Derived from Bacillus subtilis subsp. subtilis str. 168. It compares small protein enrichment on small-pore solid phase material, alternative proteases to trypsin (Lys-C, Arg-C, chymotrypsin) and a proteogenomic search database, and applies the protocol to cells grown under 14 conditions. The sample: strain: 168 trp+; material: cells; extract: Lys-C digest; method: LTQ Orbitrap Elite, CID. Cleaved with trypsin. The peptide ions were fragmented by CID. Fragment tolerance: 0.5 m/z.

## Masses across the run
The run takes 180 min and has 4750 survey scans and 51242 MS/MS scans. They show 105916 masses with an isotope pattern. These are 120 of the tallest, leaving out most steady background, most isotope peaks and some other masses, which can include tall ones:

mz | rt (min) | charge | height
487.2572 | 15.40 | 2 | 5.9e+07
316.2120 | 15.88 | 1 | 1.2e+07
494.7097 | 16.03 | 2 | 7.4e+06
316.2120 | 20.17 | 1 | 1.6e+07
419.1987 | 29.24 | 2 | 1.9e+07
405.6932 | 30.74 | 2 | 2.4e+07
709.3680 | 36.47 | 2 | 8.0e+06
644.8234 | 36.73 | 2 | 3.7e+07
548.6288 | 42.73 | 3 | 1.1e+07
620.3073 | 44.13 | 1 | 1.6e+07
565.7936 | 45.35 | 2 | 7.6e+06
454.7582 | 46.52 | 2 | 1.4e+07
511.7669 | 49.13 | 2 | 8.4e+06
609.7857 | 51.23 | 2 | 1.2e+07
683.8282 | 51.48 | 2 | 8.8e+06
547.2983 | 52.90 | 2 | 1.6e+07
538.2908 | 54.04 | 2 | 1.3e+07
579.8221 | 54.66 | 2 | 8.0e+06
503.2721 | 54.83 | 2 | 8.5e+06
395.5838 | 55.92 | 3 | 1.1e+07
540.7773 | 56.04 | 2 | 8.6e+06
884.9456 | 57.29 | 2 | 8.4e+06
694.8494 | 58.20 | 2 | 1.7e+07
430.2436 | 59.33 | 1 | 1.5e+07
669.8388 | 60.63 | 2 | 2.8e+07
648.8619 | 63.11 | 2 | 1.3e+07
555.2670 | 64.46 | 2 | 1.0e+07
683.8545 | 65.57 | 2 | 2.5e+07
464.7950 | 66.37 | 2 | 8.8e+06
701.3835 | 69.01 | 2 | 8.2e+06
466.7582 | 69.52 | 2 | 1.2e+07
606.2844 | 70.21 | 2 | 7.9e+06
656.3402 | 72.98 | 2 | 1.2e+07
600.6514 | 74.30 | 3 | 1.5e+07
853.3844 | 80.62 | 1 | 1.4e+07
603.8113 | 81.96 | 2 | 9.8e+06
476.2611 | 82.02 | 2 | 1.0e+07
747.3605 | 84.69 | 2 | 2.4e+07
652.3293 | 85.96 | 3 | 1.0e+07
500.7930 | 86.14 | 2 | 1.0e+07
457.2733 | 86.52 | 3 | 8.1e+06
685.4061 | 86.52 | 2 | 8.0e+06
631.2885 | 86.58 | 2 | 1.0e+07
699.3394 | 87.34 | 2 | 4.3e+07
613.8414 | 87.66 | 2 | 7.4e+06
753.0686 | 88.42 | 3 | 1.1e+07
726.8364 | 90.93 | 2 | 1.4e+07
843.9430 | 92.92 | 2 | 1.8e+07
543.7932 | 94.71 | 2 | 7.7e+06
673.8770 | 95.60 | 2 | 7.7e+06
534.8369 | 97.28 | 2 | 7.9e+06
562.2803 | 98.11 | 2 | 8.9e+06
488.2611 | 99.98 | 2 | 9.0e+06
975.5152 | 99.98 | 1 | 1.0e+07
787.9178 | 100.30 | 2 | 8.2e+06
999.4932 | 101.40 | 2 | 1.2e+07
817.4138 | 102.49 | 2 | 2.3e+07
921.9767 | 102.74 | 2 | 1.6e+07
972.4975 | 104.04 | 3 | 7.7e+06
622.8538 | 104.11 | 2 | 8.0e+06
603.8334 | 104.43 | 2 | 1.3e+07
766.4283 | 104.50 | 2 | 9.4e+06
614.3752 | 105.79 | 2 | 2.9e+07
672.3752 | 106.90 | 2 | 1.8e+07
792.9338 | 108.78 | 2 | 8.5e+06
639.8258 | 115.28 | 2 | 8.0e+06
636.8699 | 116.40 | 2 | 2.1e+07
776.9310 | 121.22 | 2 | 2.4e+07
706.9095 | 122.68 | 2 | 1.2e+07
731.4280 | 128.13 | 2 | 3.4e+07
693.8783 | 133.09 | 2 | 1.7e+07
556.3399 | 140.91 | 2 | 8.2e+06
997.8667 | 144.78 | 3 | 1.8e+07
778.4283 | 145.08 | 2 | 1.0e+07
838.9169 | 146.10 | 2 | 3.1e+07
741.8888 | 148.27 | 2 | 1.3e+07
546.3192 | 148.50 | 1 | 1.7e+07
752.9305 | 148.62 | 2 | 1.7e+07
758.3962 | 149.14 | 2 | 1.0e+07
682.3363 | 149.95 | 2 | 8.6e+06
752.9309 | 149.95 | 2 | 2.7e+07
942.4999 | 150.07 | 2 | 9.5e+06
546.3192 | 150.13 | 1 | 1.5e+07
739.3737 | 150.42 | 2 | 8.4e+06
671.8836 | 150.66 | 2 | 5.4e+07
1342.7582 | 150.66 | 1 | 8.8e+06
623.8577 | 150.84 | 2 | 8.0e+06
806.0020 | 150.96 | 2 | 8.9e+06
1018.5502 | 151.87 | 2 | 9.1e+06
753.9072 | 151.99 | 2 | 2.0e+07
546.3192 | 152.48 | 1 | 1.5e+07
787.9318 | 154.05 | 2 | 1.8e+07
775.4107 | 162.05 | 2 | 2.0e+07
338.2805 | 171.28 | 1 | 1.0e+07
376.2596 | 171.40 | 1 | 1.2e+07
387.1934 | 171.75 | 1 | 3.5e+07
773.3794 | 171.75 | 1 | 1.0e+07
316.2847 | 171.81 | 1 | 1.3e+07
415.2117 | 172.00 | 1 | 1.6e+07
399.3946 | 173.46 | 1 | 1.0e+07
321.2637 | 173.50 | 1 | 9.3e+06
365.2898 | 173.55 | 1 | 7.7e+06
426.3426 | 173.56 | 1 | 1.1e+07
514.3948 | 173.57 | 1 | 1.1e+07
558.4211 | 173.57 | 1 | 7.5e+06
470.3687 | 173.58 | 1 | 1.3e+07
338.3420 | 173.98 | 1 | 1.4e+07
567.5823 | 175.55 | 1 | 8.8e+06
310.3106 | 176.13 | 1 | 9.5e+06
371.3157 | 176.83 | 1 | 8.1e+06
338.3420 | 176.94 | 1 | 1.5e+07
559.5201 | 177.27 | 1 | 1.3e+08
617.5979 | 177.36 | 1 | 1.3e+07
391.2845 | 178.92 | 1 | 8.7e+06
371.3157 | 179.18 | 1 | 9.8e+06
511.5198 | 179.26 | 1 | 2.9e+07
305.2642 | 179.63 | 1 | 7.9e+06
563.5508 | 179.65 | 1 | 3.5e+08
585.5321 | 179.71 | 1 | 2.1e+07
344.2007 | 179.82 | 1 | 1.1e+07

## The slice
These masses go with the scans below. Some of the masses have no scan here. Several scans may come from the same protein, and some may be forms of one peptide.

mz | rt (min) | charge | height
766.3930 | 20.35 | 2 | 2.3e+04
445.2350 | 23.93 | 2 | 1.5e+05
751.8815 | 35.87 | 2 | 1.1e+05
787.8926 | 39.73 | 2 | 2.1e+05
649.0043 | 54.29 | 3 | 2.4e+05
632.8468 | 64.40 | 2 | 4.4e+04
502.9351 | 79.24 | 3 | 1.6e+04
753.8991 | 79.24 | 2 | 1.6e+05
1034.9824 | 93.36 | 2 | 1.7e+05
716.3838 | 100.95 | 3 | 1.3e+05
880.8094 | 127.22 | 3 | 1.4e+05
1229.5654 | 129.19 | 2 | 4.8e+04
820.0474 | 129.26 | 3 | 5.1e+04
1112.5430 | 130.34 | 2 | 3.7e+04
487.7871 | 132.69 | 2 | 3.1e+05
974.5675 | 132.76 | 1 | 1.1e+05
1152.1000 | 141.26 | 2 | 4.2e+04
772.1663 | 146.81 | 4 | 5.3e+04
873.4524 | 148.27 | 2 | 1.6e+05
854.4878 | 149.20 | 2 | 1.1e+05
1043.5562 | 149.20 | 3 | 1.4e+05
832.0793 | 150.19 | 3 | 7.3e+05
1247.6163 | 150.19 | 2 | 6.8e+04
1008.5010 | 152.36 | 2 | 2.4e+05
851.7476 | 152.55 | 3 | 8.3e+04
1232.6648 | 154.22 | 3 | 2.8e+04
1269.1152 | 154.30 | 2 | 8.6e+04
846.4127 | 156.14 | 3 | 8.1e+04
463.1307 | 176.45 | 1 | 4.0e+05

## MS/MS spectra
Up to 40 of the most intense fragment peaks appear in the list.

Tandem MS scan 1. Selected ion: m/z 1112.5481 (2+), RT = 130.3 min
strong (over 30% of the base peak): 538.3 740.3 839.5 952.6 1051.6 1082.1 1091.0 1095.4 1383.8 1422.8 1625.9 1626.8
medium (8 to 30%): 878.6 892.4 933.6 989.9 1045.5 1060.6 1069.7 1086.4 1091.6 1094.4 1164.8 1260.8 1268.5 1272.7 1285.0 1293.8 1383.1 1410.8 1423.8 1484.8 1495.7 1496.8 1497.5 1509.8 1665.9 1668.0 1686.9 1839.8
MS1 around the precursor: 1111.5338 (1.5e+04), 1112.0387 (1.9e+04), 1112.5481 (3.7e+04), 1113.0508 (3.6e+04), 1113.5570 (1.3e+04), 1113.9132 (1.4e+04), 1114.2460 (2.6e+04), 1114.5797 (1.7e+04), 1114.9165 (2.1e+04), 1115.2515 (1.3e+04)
Marked peaks: 538.3 -> y_4, 740.3 -> y_6 +SD, 839.5 -> y_7 +V, 952.6 -> y_8 +L, 1051.6 -> y_9 +V, 1164.8 -> y_10 +L, 1293.8 -> y_11 +E, 1422.8 -> y_12 +E, 1665.9 -> y_14 +DK, 933.6 -> y_16²⁺ +SL, 1060.6 -> b_9, 1272.7 -> b_11 +LV, 1484.8 -> b_13 +LV, 1686.9 -> b_15 +SD, 1423.8 -> y_12+i
Interpretation: [Carbamyl]-SDISLDKEELVLVSDDEFK
Assignment confidence: medium, 80%
Source protein: Nucleotide-binding protein BSU11020 (yitK, O06746), if the peptide is right

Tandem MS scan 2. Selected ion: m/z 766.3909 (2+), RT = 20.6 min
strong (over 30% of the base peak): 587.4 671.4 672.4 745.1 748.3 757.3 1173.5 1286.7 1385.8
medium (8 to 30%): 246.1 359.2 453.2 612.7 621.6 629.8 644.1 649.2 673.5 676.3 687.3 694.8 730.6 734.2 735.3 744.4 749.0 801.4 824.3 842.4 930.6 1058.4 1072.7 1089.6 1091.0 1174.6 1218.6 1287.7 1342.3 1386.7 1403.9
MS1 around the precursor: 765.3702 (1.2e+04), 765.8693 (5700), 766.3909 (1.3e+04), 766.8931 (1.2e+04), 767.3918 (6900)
Marked peaks: 246.1 -> y_2 +VK, 359.2 -> y_3 +I, 687.3 -> y_12²⁺, 801.4 -> b_8, 1058.4 -> b_10 +QE, 1173.5 -> b_11 +D, 587.4 -> b_11²⁺, 1286.7 -> b_12 +I, 644.1 -> b_12²⁺, 1385.8 -> b_13 +V, 842.4 -> y_7-H2O, 757.3 -> prec-H2O²⁺, 1174.6 -> b_11+i, 1287.7 -> b_12+i, 1386.7 -> b_13+i
Interpretation: ASGSVNREQEDIVK
Assignment confidence: high, 99%
Source protein: PTS system glucose-specific EIICBA component (ptsG, P20166)

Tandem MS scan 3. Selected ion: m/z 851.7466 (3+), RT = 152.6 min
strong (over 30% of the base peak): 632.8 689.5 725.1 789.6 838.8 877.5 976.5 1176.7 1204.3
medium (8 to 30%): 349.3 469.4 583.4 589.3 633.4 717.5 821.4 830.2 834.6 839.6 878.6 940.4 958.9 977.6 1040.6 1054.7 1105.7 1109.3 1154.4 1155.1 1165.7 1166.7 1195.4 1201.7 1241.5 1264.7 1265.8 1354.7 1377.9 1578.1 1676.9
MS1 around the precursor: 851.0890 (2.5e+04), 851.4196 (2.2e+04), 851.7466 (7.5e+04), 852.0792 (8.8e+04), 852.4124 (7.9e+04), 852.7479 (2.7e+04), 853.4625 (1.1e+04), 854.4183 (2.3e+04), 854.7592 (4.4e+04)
Marked peaks: 717.5 -> y_6, 877.5 -> y_7 +C[Carbamidomethyl], 976.5 -> y_8 +V, 1105.7 -> y_9 +E, 1176.7 -> y_10 +A, 469.4 -> b_7²⁺, 1165.7 -> b_9 +LD, 583.4 -> b_9²⁺, 1264.7 -> b_10 +V, 632.8 -> b_10²⁺, 1377.9 -> b_11 +L, 689.5 -> b_11²⁺, 725.1 -> b_12²⁺ +A, 1578.1 -> b_13 +E, 789.6 -> b_13²⁺, 1676.9 -> b_14 +V, 1040.6 -> b_17²⁺ +C[Carbamidomethyl]QD, 1154.4 -> b_19²⁺ +DI, 821.4 -> b_6-NH3, 830.2 -> b_14-H2O²⁺, 838.8 -> b_14²⁺ or b_6, 1195.4 -> b_20-H2O²⁺ or y_20-NH3²⁺, 878.6 -> y_7+i, 977.6 -> y_8+i, 1166.7 -> b_9+i, 1265.8 -> b_10+i
Interpretation: M[Oxidation]DFK[Carbamyl]QEVLDVLAEVC[Carbamidomethyl]QDDIVK
Assignment confidence: very low, 25%
Close rivals: [Carbamyl]-M[Oxidation]DFKQEVLDVLAEVC[Carbamidomethyl]QDDIVK [very low, 15%]
Positional isomers that this scan does not fully resolve.
Source protein: D-alanyl carrier protein (dltC, P39579), if the peptide is right

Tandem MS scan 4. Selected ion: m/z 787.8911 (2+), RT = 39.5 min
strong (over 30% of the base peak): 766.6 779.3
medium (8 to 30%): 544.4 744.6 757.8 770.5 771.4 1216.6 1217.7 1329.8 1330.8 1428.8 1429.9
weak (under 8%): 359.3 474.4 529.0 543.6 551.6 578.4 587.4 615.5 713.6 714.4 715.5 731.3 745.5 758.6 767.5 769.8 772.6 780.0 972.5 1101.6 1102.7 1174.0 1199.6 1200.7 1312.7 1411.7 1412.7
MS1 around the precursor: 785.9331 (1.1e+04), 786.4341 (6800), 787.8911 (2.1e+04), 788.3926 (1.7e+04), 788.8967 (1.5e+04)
Relative to scan 2, the neutral mass is about 43.00 Da heavier. Recurring here: scan 2's y_3. Moved by the same mass: that scan's b_10 to 1101.6, b_11 to 1216.6, b_12 to 1329.8, b_13 to 1428.8.
Marked peaks: 359.3 -> y_3 +IVK, 474.4 -> y_4 +D, 615.5 -> y_10²⁺, 972.5 -> b_9, 1101.6 -> b_10 +E, 1216.6 -> b_11 +D, 1329.8 -> b_12 +I, 1428.8 -> b_13 +V, 714.4 -> y_6-NH3, 1199.6 -> b_11-NH3, 1312.7 -> b_12-NH3, 1411.7 -> b_13-NH3, 779.3 -> prec-H2O²⁺, 1102.7 -> b_10+i, 1200.7 -> b_11-NH3+i, 1217.7 -> b_11+i, 1330.8 -> b_12+i, 1412.7 -> b_13-NH3+i, 1429.9 -> b_13+i
Interpretation: [Carbamyl]-ASGSVNREQEDIVK
Assignment confidence: fairly high, 85%
Source protein: PTS system glucose-specific EIICBA component (ptsG, P20166)

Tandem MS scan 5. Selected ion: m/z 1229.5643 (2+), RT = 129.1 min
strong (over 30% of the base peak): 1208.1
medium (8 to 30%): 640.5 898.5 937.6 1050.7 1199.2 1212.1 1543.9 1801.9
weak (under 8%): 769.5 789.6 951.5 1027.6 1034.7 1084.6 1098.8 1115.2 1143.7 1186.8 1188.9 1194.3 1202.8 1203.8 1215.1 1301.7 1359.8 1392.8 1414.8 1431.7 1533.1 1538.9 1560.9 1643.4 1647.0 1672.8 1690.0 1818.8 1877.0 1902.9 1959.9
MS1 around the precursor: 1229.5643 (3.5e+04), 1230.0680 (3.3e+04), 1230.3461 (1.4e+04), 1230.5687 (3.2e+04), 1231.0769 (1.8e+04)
Marked peaks: 640.5 -> y_6, 769.5 -> y_7 +E, 898.5 -> y_8 +E, 1027.6 -> y_9 +E, 1538.9 -> y_13, 937.6 -> y_16²⁺ +YTA, 1050.7 -> y_18²⁺ +PE, 1115.2 -> y_19²⁺ +E, 1431.7 -> b_12, 1560.9 -> b_13 +E, 1690.0 -> b_14 +E, 1818.8 -> b_15 +E, 1301.7 -> b_11-NH3, 1414.8 -> b_12-NH3, 1543.9 -> b_13-NH3, 1672.8 -> b_14-NH3, 1801.9 -> b_15-NH3, 1902.9 -> b_16-NH3, 1959.9 -> b_17-NH3
Interpretation: [Carbamyl]-GEEPEYTALRELEEETGYTAK
Assignment confidence: very low, 35%
Source protein: ADP-ribose pyrophosphatase (nudF, P54570), if the peptide is right

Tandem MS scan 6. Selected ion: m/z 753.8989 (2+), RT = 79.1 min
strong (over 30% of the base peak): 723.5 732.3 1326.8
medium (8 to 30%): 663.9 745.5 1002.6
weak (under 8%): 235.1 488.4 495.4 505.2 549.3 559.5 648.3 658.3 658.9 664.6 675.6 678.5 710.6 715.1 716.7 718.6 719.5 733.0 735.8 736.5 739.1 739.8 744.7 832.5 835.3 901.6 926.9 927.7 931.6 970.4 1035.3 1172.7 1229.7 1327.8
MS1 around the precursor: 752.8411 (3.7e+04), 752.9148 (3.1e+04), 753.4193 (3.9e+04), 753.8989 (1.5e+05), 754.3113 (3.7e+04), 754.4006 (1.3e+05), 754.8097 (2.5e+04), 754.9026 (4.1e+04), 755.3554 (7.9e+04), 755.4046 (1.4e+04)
Marked peaks: 549.3 -> y_5, 648.3 -> y_6 +V, 719.5 -> y_7 +A, 832.5 -> y_8 +L, 931.6 -> y_9 +V, 1002.6 -> y_10 +A, 1172.7 -> y_12 +AV, 1229.7 -> y_13 +G, 1326.8 -> y_14 +P, 663.9 -> y_14²⁺, 675.6 -> b_7, 1327.8 -> y_14+i
Interpretation: [Carbamyl]-HPGAVAVLAVTDEGK
Assignment confidence: fairly high, 90%
Source protein: ADP-ribose pyrophosphatase (nudF, P54570)

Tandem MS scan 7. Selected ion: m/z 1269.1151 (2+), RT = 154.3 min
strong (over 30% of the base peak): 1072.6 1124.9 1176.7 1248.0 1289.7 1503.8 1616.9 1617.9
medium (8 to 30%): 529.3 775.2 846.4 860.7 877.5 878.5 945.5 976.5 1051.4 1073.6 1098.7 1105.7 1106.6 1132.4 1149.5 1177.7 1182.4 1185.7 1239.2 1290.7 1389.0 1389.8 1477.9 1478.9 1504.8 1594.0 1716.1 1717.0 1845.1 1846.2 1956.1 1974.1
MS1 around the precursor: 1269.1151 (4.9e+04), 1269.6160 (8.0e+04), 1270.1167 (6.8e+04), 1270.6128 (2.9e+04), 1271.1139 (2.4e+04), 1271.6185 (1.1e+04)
Marked peaks: 877.5 -> y_7, 976.5 -> y_8 +V, 1105.7 -> y_9 +E, 1176.7 -> y_10 +A, 1289.7 -> y_11 +L, 1389.0 -> y_12 +V, 1503.8 -> y_13 +D, 1616.9 -> y_14 +L, 1716.1 -> y_15 +V, 1845.1 -> y_16 +E, 1051.4 -> y_18²⁺ +KQ, 1124.9 -> y_19²⁺ +F, 1182.4 -> y_20²⁺ +D, 1149.5 -> b_9, 1956.1 -> y_17-NH3, 878.5 -> y_7+i, 1106.6 -> y_9+i, 1177.7 -> y_10+i, 1290.7 -> y_11+i, 1389.8 -> y_12+i, 1504.8 -> y_13+i, 1617.9 -> y_14+i, 1846.2 -> y_16+i
Interpretation: [Carbamyl]-MDFKQEVLDVLAEVC[Carbamidomethyl]QDDIVK
Assignment confidence: medium, 80%
Source protein: D-alanyl carrier protein (dltC, P39579), if the peptide is right

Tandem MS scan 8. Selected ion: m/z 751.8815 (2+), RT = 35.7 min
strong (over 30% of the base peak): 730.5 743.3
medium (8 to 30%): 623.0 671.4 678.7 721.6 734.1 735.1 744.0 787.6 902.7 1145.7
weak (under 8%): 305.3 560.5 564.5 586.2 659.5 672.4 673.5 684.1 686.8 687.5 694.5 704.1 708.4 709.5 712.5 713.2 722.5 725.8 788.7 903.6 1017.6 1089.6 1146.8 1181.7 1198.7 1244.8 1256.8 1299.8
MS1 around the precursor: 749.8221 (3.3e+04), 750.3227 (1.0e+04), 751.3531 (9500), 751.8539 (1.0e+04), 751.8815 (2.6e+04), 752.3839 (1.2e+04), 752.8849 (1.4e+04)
Marked peaks: 305.3 -> y_3 +TGK, 560.5 -> y_5 +RV, 659.5 -> y_6 +V, 787.6 -> y_7 +Q, 902.7 -> y_8 +D, 1017.6 -> y_9 +D, 1145.7 -> y_10 +Q, 1244.8 -> y_11 +V, 623.0 -> y_11²⁺, 1198.7 -> b_10, 1299.8 -> b_11 +T, 1181.7 -> b_10-NH3, 743.3 -> prec-H2O²⁺, 903.6 -> y_8+i, 1146.8 -> y_10+i
Interpretation: [Carbamyl]-SQVQDDQVRVTGK
Assignment confidence: fairly high, 85%
Source protein: Nucleotide-binding protein BSU11020 (yitK, O06746)

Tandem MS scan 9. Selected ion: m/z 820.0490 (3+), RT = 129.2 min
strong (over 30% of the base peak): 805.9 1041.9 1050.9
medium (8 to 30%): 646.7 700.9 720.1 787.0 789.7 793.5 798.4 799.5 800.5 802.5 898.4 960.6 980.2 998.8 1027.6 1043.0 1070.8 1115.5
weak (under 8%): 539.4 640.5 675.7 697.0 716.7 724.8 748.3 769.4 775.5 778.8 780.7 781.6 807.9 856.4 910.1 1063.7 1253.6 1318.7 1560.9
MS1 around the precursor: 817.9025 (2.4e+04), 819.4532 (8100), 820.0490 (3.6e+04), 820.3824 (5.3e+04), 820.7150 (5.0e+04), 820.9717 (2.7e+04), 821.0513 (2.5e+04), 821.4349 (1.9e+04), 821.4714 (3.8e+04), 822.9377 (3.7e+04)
Marked peaks: 539.4 -> y_5, 640.5 -> y_6 +T, 769.4 -> y_7 +E, 898.4 -> y_8 +E, 1027.6 -> y_9 +E, 805.9 -> y_14²⁺, 856.4 -> y_15²⁺ +T, 1050.9 -> y_18²⁺ +PEY, 700.9 -> y_18³⁺, 1115.5 -> y_19²⁺ +E, 787.0 -> y_20³⁺ +E, 748.3 -> b_6, 1318.7 -> b_11, 716.7 -> b_12²⁺ +L, 1560.9 -> b_13 +E, 910.1 -> b_15²⁺ +EE, 960.6 -> b_16²⁺ +T, 1070.8 -> b_18²⁺ +GY, 1041.9 -> y_18-H2O²⁺, 980.2 -> b_17-H2O²⁺
Interpretation: [Carbamyl]-GEEPEYTALRELEEETGYTAK
Assignment confidence: medium, 75%
Source protein: ADP-ribose pyrophosphatase (nudF, P54570), if the peptide is right

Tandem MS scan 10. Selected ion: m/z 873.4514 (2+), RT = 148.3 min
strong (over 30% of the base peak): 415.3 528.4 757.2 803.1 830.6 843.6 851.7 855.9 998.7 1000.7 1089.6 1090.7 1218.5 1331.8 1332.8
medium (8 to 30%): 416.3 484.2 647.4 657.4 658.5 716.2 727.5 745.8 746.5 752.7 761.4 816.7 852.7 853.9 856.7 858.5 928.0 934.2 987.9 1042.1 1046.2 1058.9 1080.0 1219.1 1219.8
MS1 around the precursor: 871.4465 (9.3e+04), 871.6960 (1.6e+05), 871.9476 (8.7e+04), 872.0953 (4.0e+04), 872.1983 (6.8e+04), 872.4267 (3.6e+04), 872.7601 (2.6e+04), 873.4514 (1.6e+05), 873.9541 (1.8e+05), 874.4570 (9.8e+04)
Marked peaks: 415.3 -> y_4, 528.4 -> y_5 +L, 657.4 -> y_6 +E, 1000.7 -> y_9 +EDV, 484.2 -> b_4, 647.4 -> b_5 +Y, 746.5 -> b_6 +V, 1089.6 -> b_9 +EDV, 1331.8 -> b_11 +EL, 416.3 -> y_4+i
Interpretation: [Carbamyl]-VIDLYVEDVELPNGK
Assignment confidence: fairly high, 90%
Source protein: ADP-ribose pyrophosphatase (nudF, P54570)

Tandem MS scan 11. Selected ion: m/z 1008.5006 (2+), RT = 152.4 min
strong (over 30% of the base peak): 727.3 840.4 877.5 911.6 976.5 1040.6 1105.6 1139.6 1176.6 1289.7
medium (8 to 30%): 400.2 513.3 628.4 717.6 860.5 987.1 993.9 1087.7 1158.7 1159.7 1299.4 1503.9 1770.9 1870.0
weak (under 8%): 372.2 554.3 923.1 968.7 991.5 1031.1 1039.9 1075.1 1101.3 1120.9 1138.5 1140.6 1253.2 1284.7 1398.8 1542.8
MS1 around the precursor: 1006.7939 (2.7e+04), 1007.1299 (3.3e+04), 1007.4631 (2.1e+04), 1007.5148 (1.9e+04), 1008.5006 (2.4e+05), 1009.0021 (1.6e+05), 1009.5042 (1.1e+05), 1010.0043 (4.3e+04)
Marked peaks: 717.6 -> y_6, 877.5 -> y_7 +C[Carbamidomethyl], 976.5 -> y_8 +V, 1105.6 -> y_9 +E, 1176.6 -> y_10 +A, 1289.7 -> y_11 +L, 1503.9 -> y_13 +DV, 923.1 -> y_16²⁺ +EVL, 400.2 -> b_3 +[Carbamyl]-QEV, 513.3 -> b_4 +L, 628.4 -> b_5 +D, 727.3 -> b_6 +V, 840.4 -> b_7 +L, 911.6 -> b_8 +A, 1040.6 -> b_9 +E, 1139.6 -> b_10 +V, 1542.8 -> b_13 +C[Carbamidomethyl]QD, 1770.9 -> b_15 +DI, 1870.0 -> b_16 +V, 860.5 -> y_7-NH3, 1087.7 -> y_9-H2O, 1158.7 -> y_10-H2O, 1159.7 -> y_10-NH3, 372.2 -> a_3, 1140.6 -> b_10+i
Interpretation: [Carbamyl]-QEVLDVLAEVC[Carbamidomethyl]QDDIVK
Assignment confidence: fairly high, 90%
Source protein: D-alanyl carrier protein (dltC, P39579)

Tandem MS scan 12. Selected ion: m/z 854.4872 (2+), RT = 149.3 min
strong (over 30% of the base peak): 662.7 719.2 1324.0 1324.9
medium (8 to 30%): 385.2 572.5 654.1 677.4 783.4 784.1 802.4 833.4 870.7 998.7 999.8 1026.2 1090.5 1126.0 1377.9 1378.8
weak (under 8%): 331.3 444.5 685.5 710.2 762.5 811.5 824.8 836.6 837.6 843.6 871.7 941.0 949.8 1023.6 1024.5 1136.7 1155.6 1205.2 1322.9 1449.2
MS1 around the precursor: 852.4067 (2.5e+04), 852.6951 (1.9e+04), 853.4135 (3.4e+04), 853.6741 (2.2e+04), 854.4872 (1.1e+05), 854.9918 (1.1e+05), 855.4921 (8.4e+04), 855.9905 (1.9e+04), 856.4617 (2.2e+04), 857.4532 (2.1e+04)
Marked peaks: 331.3 -> y_3 +ALK, 444.5 -> y_4 +I, 572.5 -> y_5 +Q, 685.5 -> y_6 +I, 870.7 -> y_8 +NA, 998.7 -> y_9 +Q, 1324.0 -> y_12 +PEV, 662.7 -> y_12²⁺, 719.2 -> y_13²⁺ +L, 783.4 -> y_14²⁺ +E, 385.2 -> b_3 +[Carbamyl]-VEL, 1023.6 -> b_9, 1136.7 -> b_10 +I, 1377.9 -> b_12 +QI, 710.2 -> y_13-H2O²⁺, 1024.5 -> b_9+i
Interpretation: [Carbamyl]-VELPEVQNAIQIALK
Assignment confidence: fairly high, 90%
Source protein: Nucleotide-binding protein BSU11020 (yitK, O06746)

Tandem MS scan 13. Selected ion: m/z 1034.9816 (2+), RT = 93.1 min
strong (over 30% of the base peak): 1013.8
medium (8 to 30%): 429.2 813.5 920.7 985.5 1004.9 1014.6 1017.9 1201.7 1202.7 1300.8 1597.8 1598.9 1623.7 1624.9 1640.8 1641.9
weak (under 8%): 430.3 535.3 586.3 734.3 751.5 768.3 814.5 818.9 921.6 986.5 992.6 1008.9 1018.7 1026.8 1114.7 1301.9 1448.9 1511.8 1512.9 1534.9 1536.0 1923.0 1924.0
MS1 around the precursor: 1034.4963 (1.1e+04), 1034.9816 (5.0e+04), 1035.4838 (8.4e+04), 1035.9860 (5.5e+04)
Marked peaks: 429.2 -> y_4, 813.5 -> y_7 +RVE, 985.5 -> y_9 +GD, 1114.7 -> y_10 +E, 1201.7 -> y_11 +S, 1300.8 -> y_12 +V, 1534.9 -> y_14 +SF, 920.7 -> y_17²⁺ +GFT, 535.3 -> b_5, 1511.8 -> b_14, 1640.8 -> b_15 +E, 1923.0 -> b_18 +PGQ, 751.5 -> b_7-H2O, 1623.7 -> b_15-NH3, 430.3 -> y_4+i, 814.5 -> y_7+i, 986.5 -> y_9+i, 1202.7 -> y_11+i, 1301.9 -> y_12+i, 1512.9 -> b_14+i, 1624.9 -> b_15-NH3+i, 1641.9 -> b_15+i, 1924.0 -> b_18+i
Interpretation: [Carbamyl]-GEGFTSFVSEGDRVEPGQK
Assignment confidence: fairly high, 85%
Source protein: PTS system glucose-specific EIICBA component (ptsG, P20166)

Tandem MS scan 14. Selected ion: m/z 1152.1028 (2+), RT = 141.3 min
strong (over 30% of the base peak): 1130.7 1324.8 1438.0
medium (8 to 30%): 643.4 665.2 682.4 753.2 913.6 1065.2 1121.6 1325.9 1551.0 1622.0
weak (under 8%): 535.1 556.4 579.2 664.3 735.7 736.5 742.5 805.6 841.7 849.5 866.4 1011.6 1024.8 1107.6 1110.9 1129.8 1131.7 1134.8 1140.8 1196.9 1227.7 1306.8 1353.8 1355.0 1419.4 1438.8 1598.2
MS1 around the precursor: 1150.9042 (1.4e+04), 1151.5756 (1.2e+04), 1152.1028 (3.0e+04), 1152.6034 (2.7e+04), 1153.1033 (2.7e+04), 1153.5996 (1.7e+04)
Marked peaks: 556.4 -> y_5, 643.4 -> y_6 +S, 742.5 -> y_7 +V, 841.7 -> y_8 +V, 1011.6 -> y_10 +GI, 1140.8 -> y_11 +E, 1227.7 -> y_12 +S, 1324.8 -> y_13 +P, 1438.0 -> y_14 +L, 1551.0 -> y_15 +I, 1622.0 -> y_16 +A, 913.6 -> y_18²⁺ +GF, 1065.2 -> y_21²⁺ +MGD, 535.1 -> b_5, 682.4 -> b_6 +F, 753.2 -> b_7 +A, 866.4 -> b_8 +I, 1306.8 -> y_13-H2O, 664.3 -> b_6-H2O, 665.2 -> b_6-NH3, 1325.9 -> y_13+i, 1438.8 -> y_14+i
Interpretation: [Carbamyl]-MMGDGFAILPSEGIVVSPVRGK
Assignment confidence: medium, 80%
Source protein: PTS system glucose-specific EIICBA component (ptsG, P20166), if the peptide is right

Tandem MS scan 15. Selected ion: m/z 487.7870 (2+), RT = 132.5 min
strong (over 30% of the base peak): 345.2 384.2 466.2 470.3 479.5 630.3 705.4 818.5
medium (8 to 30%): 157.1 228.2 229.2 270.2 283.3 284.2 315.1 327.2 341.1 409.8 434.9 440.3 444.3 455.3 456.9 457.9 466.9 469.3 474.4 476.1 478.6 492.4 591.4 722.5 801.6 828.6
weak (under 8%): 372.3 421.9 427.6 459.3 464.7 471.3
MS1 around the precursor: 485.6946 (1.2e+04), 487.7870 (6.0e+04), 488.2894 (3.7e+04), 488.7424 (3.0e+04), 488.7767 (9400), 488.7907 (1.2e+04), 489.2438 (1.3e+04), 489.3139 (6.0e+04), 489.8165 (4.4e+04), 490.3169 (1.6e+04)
Marked peaks: 345.2 -> y_3 +PTK, 492.4 -> y_4 +F, 591.4 -> y_5 +V, 705.4 -> y_6 +N, 818.5 -> y_7 +L, 409.8 -> y_7²⁺, 157.1 -> b_1 +[Carbamyl]-I, 270.2 -> b_2 +L, 384.2 -> b_3 +N, 630.3 -> b_5 +VF, 828.6 -> b_7 +PT, 327.2 -> y_3-H2O, 455.3 -> a_4, 478.6 -> prec-H2O²⁺
Interpretation: [Carbamyl]-ILNVFPTK
Assignment confidence: fairly high, 90%
Source protein: PTS system glucose-specific EIICBA component (ptsG, P20166)

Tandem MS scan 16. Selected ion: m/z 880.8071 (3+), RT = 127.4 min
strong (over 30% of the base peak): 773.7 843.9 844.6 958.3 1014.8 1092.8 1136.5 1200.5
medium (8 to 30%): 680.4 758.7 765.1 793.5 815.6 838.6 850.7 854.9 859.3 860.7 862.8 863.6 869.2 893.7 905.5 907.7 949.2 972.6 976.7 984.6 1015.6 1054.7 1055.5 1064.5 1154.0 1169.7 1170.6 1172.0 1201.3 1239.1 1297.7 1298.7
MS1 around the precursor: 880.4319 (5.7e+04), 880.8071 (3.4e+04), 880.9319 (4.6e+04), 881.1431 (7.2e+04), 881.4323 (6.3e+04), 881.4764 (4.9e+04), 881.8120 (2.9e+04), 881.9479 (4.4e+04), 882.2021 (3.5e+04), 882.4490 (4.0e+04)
Marked peaks: 976.7 -> y_9, 758.7 -> y_14²⁺, 815.6 -> y_15²⁺ +N, 843.9 -> y_16²⁺ +G, 893.7 -> y_17²⁺ +V, 958.3 -> y_18²⁺ +E, 1014.8 -> y_19²⁺ +L, 1064.5 -> y_20²⁺ +V, 1092.8 -> y_21²⁺ +G, 1136.5 -> y_22²⁺ +S, 1172.0 -> y_23²⁺ +A, 1200.5 -> y_24²⁺ +G
Interpretation: QLGASGVLEVGNNIQAIFGPRSDGLK
Assignment confidence: fairly high, 90%
Source protein: PTS system glucose-specific EIICBA component (ptsG, P20166)

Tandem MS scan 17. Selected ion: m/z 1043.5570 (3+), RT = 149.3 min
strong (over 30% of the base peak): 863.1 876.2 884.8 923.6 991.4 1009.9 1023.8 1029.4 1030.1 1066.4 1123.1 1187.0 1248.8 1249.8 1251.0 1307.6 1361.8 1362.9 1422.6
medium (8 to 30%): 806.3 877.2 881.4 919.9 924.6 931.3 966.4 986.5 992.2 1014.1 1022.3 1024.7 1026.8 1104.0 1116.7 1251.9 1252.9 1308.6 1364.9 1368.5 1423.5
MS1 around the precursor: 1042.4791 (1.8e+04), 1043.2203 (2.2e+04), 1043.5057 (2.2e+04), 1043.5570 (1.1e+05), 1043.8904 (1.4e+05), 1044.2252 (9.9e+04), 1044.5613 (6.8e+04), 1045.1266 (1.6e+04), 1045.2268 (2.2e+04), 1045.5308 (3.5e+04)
Marked peaks: 923.6 -> y_7, 1248.8 -> y_10 +PID, 1361.8 -> y_11 +L, 881.4 -> y_15²⁺, 966.4 -> y_17²⁺ +AV, 1009.9 -> y_18²⁺ +S, 1066.4 -> y_19²⁺ +I, 1123.1 -> y_20²⁺ +I, 1187.0 -> y_21²⁺ +Q, 1251.0 -> y_22²⁺ +Q, 1307.6 -> y_23²⁺ +L, 1364.9 -> y_24²⁺ +D, 1422.6 -> y_25²⁺ +D, 991.4 -> y_26³⁺ +K, 884.8 -> b_16²⁺, 1104.0 -> b_20²⁺, 924.6 -> y_7+i, 1249.8 -> y_10+i, 1362.9 -> y_11+i
Interpretation: [Carbamyl]-NKDDLQQIISAVRGADLPIDVQFINFR
Assignment confidence: medium, 70%
Close rivals: NK[Carbamyl]DDLQQIISAVRGADLPIDVQFINFR [very low, 15%]
Positional isomers that this scan does not fully resolve.
Source protein: Nucleotide-binding protein BSU11020 (yitK, O06746)

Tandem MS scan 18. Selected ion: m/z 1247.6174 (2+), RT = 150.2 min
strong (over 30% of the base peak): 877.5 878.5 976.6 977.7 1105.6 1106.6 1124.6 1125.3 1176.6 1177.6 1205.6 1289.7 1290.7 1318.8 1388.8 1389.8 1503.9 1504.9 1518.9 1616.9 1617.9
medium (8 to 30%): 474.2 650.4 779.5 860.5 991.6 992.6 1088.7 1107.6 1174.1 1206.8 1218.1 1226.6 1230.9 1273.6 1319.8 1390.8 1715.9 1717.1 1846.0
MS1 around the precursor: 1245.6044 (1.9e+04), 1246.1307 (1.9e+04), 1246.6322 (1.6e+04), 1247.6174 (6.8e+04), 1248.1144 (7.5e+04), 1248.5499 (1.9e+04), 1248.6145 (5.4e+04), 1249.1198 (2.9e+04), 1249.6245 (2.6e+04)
Compared with scan 11, the neutral mass is about 478.23 Da heavier. Recurring here: that scan's y_7, y_8, y_9, y_10, y_11 and y_13. Shifted by that mass: that scan's b_4 to 991.6 (b_8 here), b_6 to 1205.6 (b_10 here), b_7 to 1318.8 (b_11 here), b_8 to 1389.8 (b_12 here), b_9 to 1518.9 (b_13 here).
Marked peaks: 474.2 -> y_4, 877.5 -> y_7 +C[Carbamidomethyl]QD, 976.6 -> y_8 +V, 1105.6 -> y_9 +E, 1176.6 -> y_10 +A, 1289.7 -> y_11 +L, 1388.8 -> y_12 +V, 1503.9 -> y_13 +D, 1616.9 -> y_14 +L, 1715.9 -> y_15 +V, 1124.6 -> y_19²⁺, 650.4 -> b_5, 779.5 -> b_6 +E, 991.6 -> b_8 +VL, 1205.6 -> b_10 +DV, 1318.8 -> b_11 +L, 1389.8 -> b_12 +A, 1518.9 -> b_13 +E, 1088.7 -> b_9-H2O, 860.5 -> b_7-H2O or y_7-NH3, 977.7 -> y_8+i, 1177.6 -> y_10+i, 1206.8 -> b_10+i, 1290.7 -> y_11+i, 1319.8 -> b_11+i, 1390.8 -> b_12+i, 1504.9 -> y_13+i, 1717.1 -> y_15+i
Interpretation: MDFKQEVLDVLAEVC[Carbamidomethyl]QDDIVK
Assignment confidence: high, 99%
Source protein: D-alanyl carrier protein (dltC, P39579)

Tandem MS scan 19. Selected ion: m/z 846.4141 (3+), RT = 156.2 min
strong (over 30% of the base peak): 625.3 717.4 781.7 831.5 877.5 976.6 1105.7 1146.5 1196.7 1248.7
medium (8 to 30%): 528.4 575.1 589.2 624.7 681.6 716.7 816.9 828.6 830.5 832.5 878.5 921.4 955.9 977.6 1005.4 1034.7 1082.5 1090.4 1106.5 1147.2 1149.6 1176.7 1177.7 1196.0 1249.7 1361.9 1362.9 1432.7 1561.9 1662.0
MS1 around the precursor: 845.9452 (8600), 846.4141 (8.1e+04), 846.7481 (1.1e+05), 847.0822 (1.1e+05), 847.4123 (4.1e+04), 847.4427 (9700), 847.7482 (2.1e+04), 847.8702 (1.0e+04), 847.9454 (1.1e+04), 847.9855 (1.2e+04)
Marked peaks: 717.4 -> y_6, 877.5 -> y_7 +C[Carbamidomethyl], 976.6 -> y_8 +V, 1105.7 -> y_9 +E, 1176.7 -> y_10 +A, 921.4 -> b_7, 1034.7 -> b_8 +L, 1149.6 -> b_9 +D, 1248.7 -> b_10 +V, 1361.9 -> b_11 +L, 681.6 -> b_11²⁺, 1432.7 -> b_12 +A, 1561.9 -> b_13 +E, 781.7 -> b_13²⁺, 1090.4 -> b_18²⁺, 1146.5 -> b_19²⁺ +I, 1196.0 -> b_20²⁺ +V, 589.2 -> y_5 or y_10²⁺, 878.5 -> y_7+i, 977.6 -> y_8+i, 1106.5 -> y_9+i, 1177.7 -> y_10+i, 1249.7 -> b_10+i, 1362.9 -> b_11+i
Interpretation: [Carbamyl]-MDFKQEVLDVLAEVC[Carbamidomethyl]QDDIVK
Assignment confidence: low, 50%
Close rivals: MDFK[Carbamyl]QEVLDVLAEVC[Carbamidomethyl]QDDIVK [very low, 35%]
Positional isomers that this scan does not fully resolve.
Source protein: D-alanyl carrier protein (dltC, P39579)

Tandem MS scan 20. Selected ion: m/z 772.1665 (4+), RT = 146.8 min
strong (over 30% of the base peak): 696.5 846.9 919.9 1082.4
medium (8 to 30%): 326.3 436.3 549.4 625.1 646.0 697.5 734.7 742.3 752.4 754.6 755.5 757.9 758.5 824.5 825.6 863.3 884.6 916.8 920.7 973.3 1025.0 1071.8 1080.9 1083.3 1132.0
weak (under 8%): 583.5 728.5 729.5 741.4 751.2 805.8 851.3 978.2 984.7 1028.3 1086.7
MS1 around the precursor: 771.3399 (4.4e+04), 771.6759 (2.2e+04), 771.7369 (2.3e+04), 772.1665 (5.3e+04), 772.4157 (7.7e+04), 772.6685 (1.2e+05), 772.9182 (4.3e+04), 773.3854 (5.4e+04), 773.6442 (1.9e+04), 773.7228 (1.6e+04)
Marked peaks: 436.3 -> y_3 +NFR, 549.4 -> y_4 +I, 696.5 -> y_5 +F, 824.5 -> y_6 +Q, 625.1 -> y_10²⁺, 741.4 -> b_13²⁺, 805.8 -> b_15²⁺ +GA, 863.3 -> b_16²⁺ +D, 919.9 -> b_17²⁺ +L, 646.0 -> b_18³⁺ +P, 1025.0 -> b_19²⁺ +I, 1082.4 -> b_20²⁺ +D, 1132.0 -> b_21²⁺ +V, 846.9 -> b_23³⁺ +QF, 697.5 -> y_5+i, 825.6 -> y_6+i
Interpretation: NKDDLQQIISAVRGADLPIDVQFINFR
Assignment confidence: fairly high, 90%
Source protein: Nucleotide-binding protein BSU11020 (yitK, O06746)

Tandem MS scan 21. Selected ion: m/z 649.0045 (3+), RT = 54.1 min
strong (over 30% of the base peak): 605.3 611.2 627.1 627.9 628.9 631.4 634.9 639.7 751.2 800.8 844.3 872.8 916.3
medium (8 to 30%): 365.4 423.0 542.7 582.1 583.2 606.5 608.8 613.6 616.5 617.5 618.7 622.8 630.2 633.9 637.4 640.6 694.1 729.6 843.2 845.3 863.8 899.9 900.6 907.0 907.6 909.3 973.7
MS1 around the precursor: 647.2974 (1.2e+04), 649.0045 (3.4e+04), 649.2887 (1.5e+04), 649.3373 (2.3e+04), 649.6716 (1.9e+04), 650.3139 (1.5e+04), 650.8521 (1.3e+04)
Marked peaks: 616.5 -> y_5, 729.6 -> y_6 +I, 365.4 -> y_6²⁺, 973.7 -> y_8 +ED, 694.1 -> y_11²⁺ +REQ, 751.2 -> y_12²⁺ +N, 800.8 -> y_13²⁺ +V, 872.8 -> y_15²⁺ +GS, 582.1 -> y_15³⁺, 916.3 -> y_16²⁺ +S, 611.2 -> y_16³⁺, 608.8 -> b_11²⁺, 899.9 -> b_16²⁺, 423.0 -> b_8²⁺ or y_7²⁺, 617.5 -> y_5+i
Interpretation: [Carbamyl]-ASGSVNREQEDIVKIEK
Assignment confidence: fairly high, 85%
Source protein: PTS system glucose-specific EIICBA component (ptsG, P20166)

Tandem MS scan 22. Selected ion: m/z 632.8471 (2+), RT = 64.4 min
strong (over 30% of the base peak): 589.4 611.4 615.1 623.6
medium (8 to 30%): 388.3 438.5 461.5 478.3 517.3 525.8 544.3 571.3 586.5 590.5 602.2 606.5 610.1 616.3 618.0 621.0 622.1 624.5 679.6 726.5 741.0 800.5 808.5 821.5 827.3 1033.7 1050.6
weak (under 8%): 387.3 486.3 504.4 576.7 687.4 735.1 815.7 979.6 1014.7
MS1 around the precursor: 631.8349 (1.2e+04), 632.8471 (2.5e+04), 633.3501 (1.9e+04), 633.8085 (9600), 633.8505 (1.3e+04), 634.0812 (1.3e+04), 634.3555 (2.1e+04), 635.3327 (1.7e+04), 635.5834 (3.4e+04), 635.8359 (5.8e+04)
Marked peaks: 438.5 -> y_4, 679.6 -> y_6 +QI, 808.5 -> y_7 +E, 979.6 -> y_8 +K[Carbamyl], 1050.6 -> y_9 +A, 525.8 -> y_9²⁺, 586.5 -> b_5, 1033.7 -> y_9-NH3 or a_9, 623.6 -> prec-H2O²⁺
Interpretation: TIAK[Carbamyl]EQIFSGK
Assignment confidence: medium, 75%
Close rivals: [Carbamyl]-TIAKEQIFSGK [very low, 10%]
Positional isomers that this scan does not fully resolve.
Source protein: ADP-ribose pyrophosphatase (nudF, P54570)

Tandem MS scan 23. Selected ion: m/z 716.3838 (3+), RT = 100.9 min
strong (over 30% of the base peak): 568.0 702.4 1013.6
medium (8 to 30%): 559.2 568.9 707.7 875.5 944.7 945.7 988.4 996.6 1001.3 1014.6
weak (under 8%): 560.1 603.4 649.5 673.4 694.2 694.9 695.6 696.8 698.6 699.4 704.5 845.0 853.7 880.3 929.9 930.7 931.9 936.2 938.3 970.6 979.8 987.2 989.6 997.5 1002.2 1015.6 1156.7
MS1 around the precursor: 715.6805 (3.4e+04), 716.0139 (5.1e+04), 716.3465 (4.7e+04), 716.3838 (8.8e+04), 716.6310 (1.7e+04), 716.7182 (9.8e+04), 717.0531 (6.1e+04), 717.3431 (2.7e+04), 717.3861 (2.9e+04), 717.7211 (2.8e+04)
Marked peaks: 568.0 -> y_9²⁺, 1013.6 -> b_10, 944.7 -> b_17²⁺, 1001.3 -> b_18²⁺ +I, 996.6 -> b_10-NH3, 997.5 -> b_10-NH3+i, 1014.6 -> b_10+i
Interpretation: [Carbamyl]-SAAGEIIRGDQRIFMAQIK
Assignment confidence: very low, 35%
Source protein: PTS system glucose-specific EIICBA component (ptsG, P20166), if the peptide is right

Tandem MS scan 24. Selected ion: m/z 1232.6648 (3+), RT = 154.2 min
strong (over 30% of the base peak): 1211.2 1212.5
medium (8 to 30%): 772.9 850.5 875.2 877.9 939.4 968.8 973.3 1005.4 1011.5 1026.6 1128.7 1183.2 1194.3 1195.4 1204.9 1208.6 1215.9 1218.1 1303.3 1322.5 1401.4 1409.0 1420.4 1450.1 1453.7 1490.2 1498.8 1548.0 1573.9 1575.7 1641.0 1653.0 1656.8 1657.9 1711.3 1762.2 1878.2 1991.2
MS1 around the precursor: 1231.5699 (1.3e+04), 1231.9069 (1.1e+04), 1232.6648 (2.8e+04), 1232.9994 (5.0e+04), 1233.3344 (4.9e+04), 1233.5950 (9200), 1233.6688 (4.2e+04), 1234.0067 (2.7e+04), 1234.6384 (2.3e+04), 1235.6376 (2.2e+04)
Marked peaks: 1450.1 -> b_13, 1878.2 -> b_17, 1575.7 -> b_29²⁺, 1409.0 -> y_13 or b_26-H2O²⁺
Interpretation: [Carbamyl]-LLEVDLDAVKPNVPSLMTPIVFTNLAEGETVSIK
Assignment confidence: very low, 30%
Source protein: PTS system glucose-specific EIICBA component (ptsG, P20166), if the peptide is right

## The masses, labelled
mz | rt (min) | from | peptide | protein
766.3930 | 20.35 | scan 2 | ASGSVNREQEDIVK | ptsG
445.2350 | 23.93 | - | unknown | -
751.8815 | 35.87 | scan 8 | [Carbamyl]-SQVQDDQVRVTGK | yitK
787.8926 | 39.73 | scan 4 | [Carbamyl]-ASGSVNREQEDIVK | ptsG
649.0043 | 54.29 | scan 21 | [Carbamyl]-ASGSVNREQEDIVKIEK | ptsG
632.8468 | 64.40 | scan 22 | TIAK[Carbamyl]EQIFSGK (site uncertain) | nudF
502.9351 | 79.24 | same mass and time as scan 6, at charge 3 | [Carbamyl]-HPGAVAVLAVTDEGK | nudF
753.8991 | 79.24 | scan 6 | [Carbamyl]-HPGAVAVLAVTDEGK | nudF
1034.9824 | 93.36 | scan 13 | [Carbamyl]-GEGFTSFVSEGDRVEPGQK | ptsG
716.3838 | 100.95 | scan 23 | [Carbamyl]-SAAGEIIRGDQRIFMAQIK (only a guess) | ptsG, if the peptide is right
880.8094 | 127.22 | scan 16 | QLGASGVLEVGNNIQAIFGPRSDGLK | ptsG
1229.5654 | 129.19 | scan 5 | [Carbamyl]-GEEPEYTALRELEEETGYTAK (only a guess) | nudF, if the peptide is right
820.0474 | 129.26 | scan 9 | [Carbamyl]-GEEPEYTALRELEEETGYTAK (uncertain) | nudF, if the peptide is right
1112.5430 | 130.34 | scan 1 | [Carbamyl]-SDISLDKEELVLVSDDEFK (uncertain) | yitK, if the peptide is right
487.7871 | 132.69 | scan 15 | [Carbamyl]-ILNVFPTK | ptsG
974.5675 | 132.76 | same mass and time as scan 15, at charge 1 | [Carbamyl]-ILNVFPTK | ptsG
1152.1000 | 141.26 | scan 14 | [Carbamyl]-MMGDGFAILPSEGIVVSPVRGK (uncertain) | ptsG, if the peptide is right
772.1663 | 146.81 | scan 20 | NKDDLQQIISAVRGADLPIDVQFINFR | yitK
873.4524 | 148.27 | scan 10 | [Carbamyl]-VIDLYVEDVELPNGK | nudF
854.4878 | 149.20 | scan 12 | [Carbamyl]-VELPEVQNAIQIALK | yitK
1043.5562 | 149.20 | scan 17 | [Carbamyl]-NKDDLQQIISAVRGADLPIDVQFINFR (site uncertain) | yitK
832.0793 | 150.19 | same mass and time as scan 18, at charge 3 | MDFKQEVLDVLAEVC[Carbamidomethyl]QDDIVK | dltC
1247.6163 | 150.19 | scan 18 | MDFKQEVLDVLAEVC[Carbamidomethyl]QDDIVK | dltC
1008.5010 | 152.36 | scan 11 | [Carbamyl]-QEVLDVLAEVC[Carbamidomethyl]QDDIVK | dltC
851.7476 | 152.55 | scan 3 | M[Oxidation]DFK[Carbamyl]QEVLDVLAEVC[Carbamidomethyl]QDDIVK (only a guess) | dltC, if the peptide is right
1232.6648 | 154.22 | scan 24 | [Carbamyl]-LLEVDLDAVKPNVPSLMTPIVFTNLAEGETVSIK (only a guess) | ptsG, if the peptide is right
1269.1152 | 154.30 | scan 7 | [Carbamyl]-MDFKQEVLDVLAEVC[Carbamidomethyl]QDDIVK (uncertain) | dltC, if the peptide is right
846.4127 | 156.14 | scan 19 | [Carbamyl]-MDFKQEVLDVLAEVC[Carbamidomethyl]QDDIVK (site uncertain) | dltC
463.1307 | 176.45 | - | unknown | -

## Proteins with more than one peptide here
- Scans 2, 4, 13, 15, 16 and 21: 5 peptides of PTS system glucose-specific EIICBA component (ptsG, P20166). These scans cover residues 482-507, 597-604, 630-648 and 683-699 of its 699 residues. Scans 14, 23 and 24 may belong here too.
- Scans 6, 10 and 22: 3 peptides of ADP-ribose pyrophosphatase (nudF, P54570). These scans cover residues 8-33 and 42-56 of its 185 residues. Scans 5 and 9 may belong here too.
- Scans 8, 12, 17 and 20: 3 peptides of Nucleotide-binding protein BSU11020 (yitK, O06746). These scans cover residues 13-27 and 124-163 of its 163 residues. Scan 1 may belong here too.
- Scans 11, 18 and 19: 2 peptides of D-alanyl carrier protein (dltC, P39579). These scans cover residues 1-21 of its 78 residues. Scans 3 and 7 may belong here too.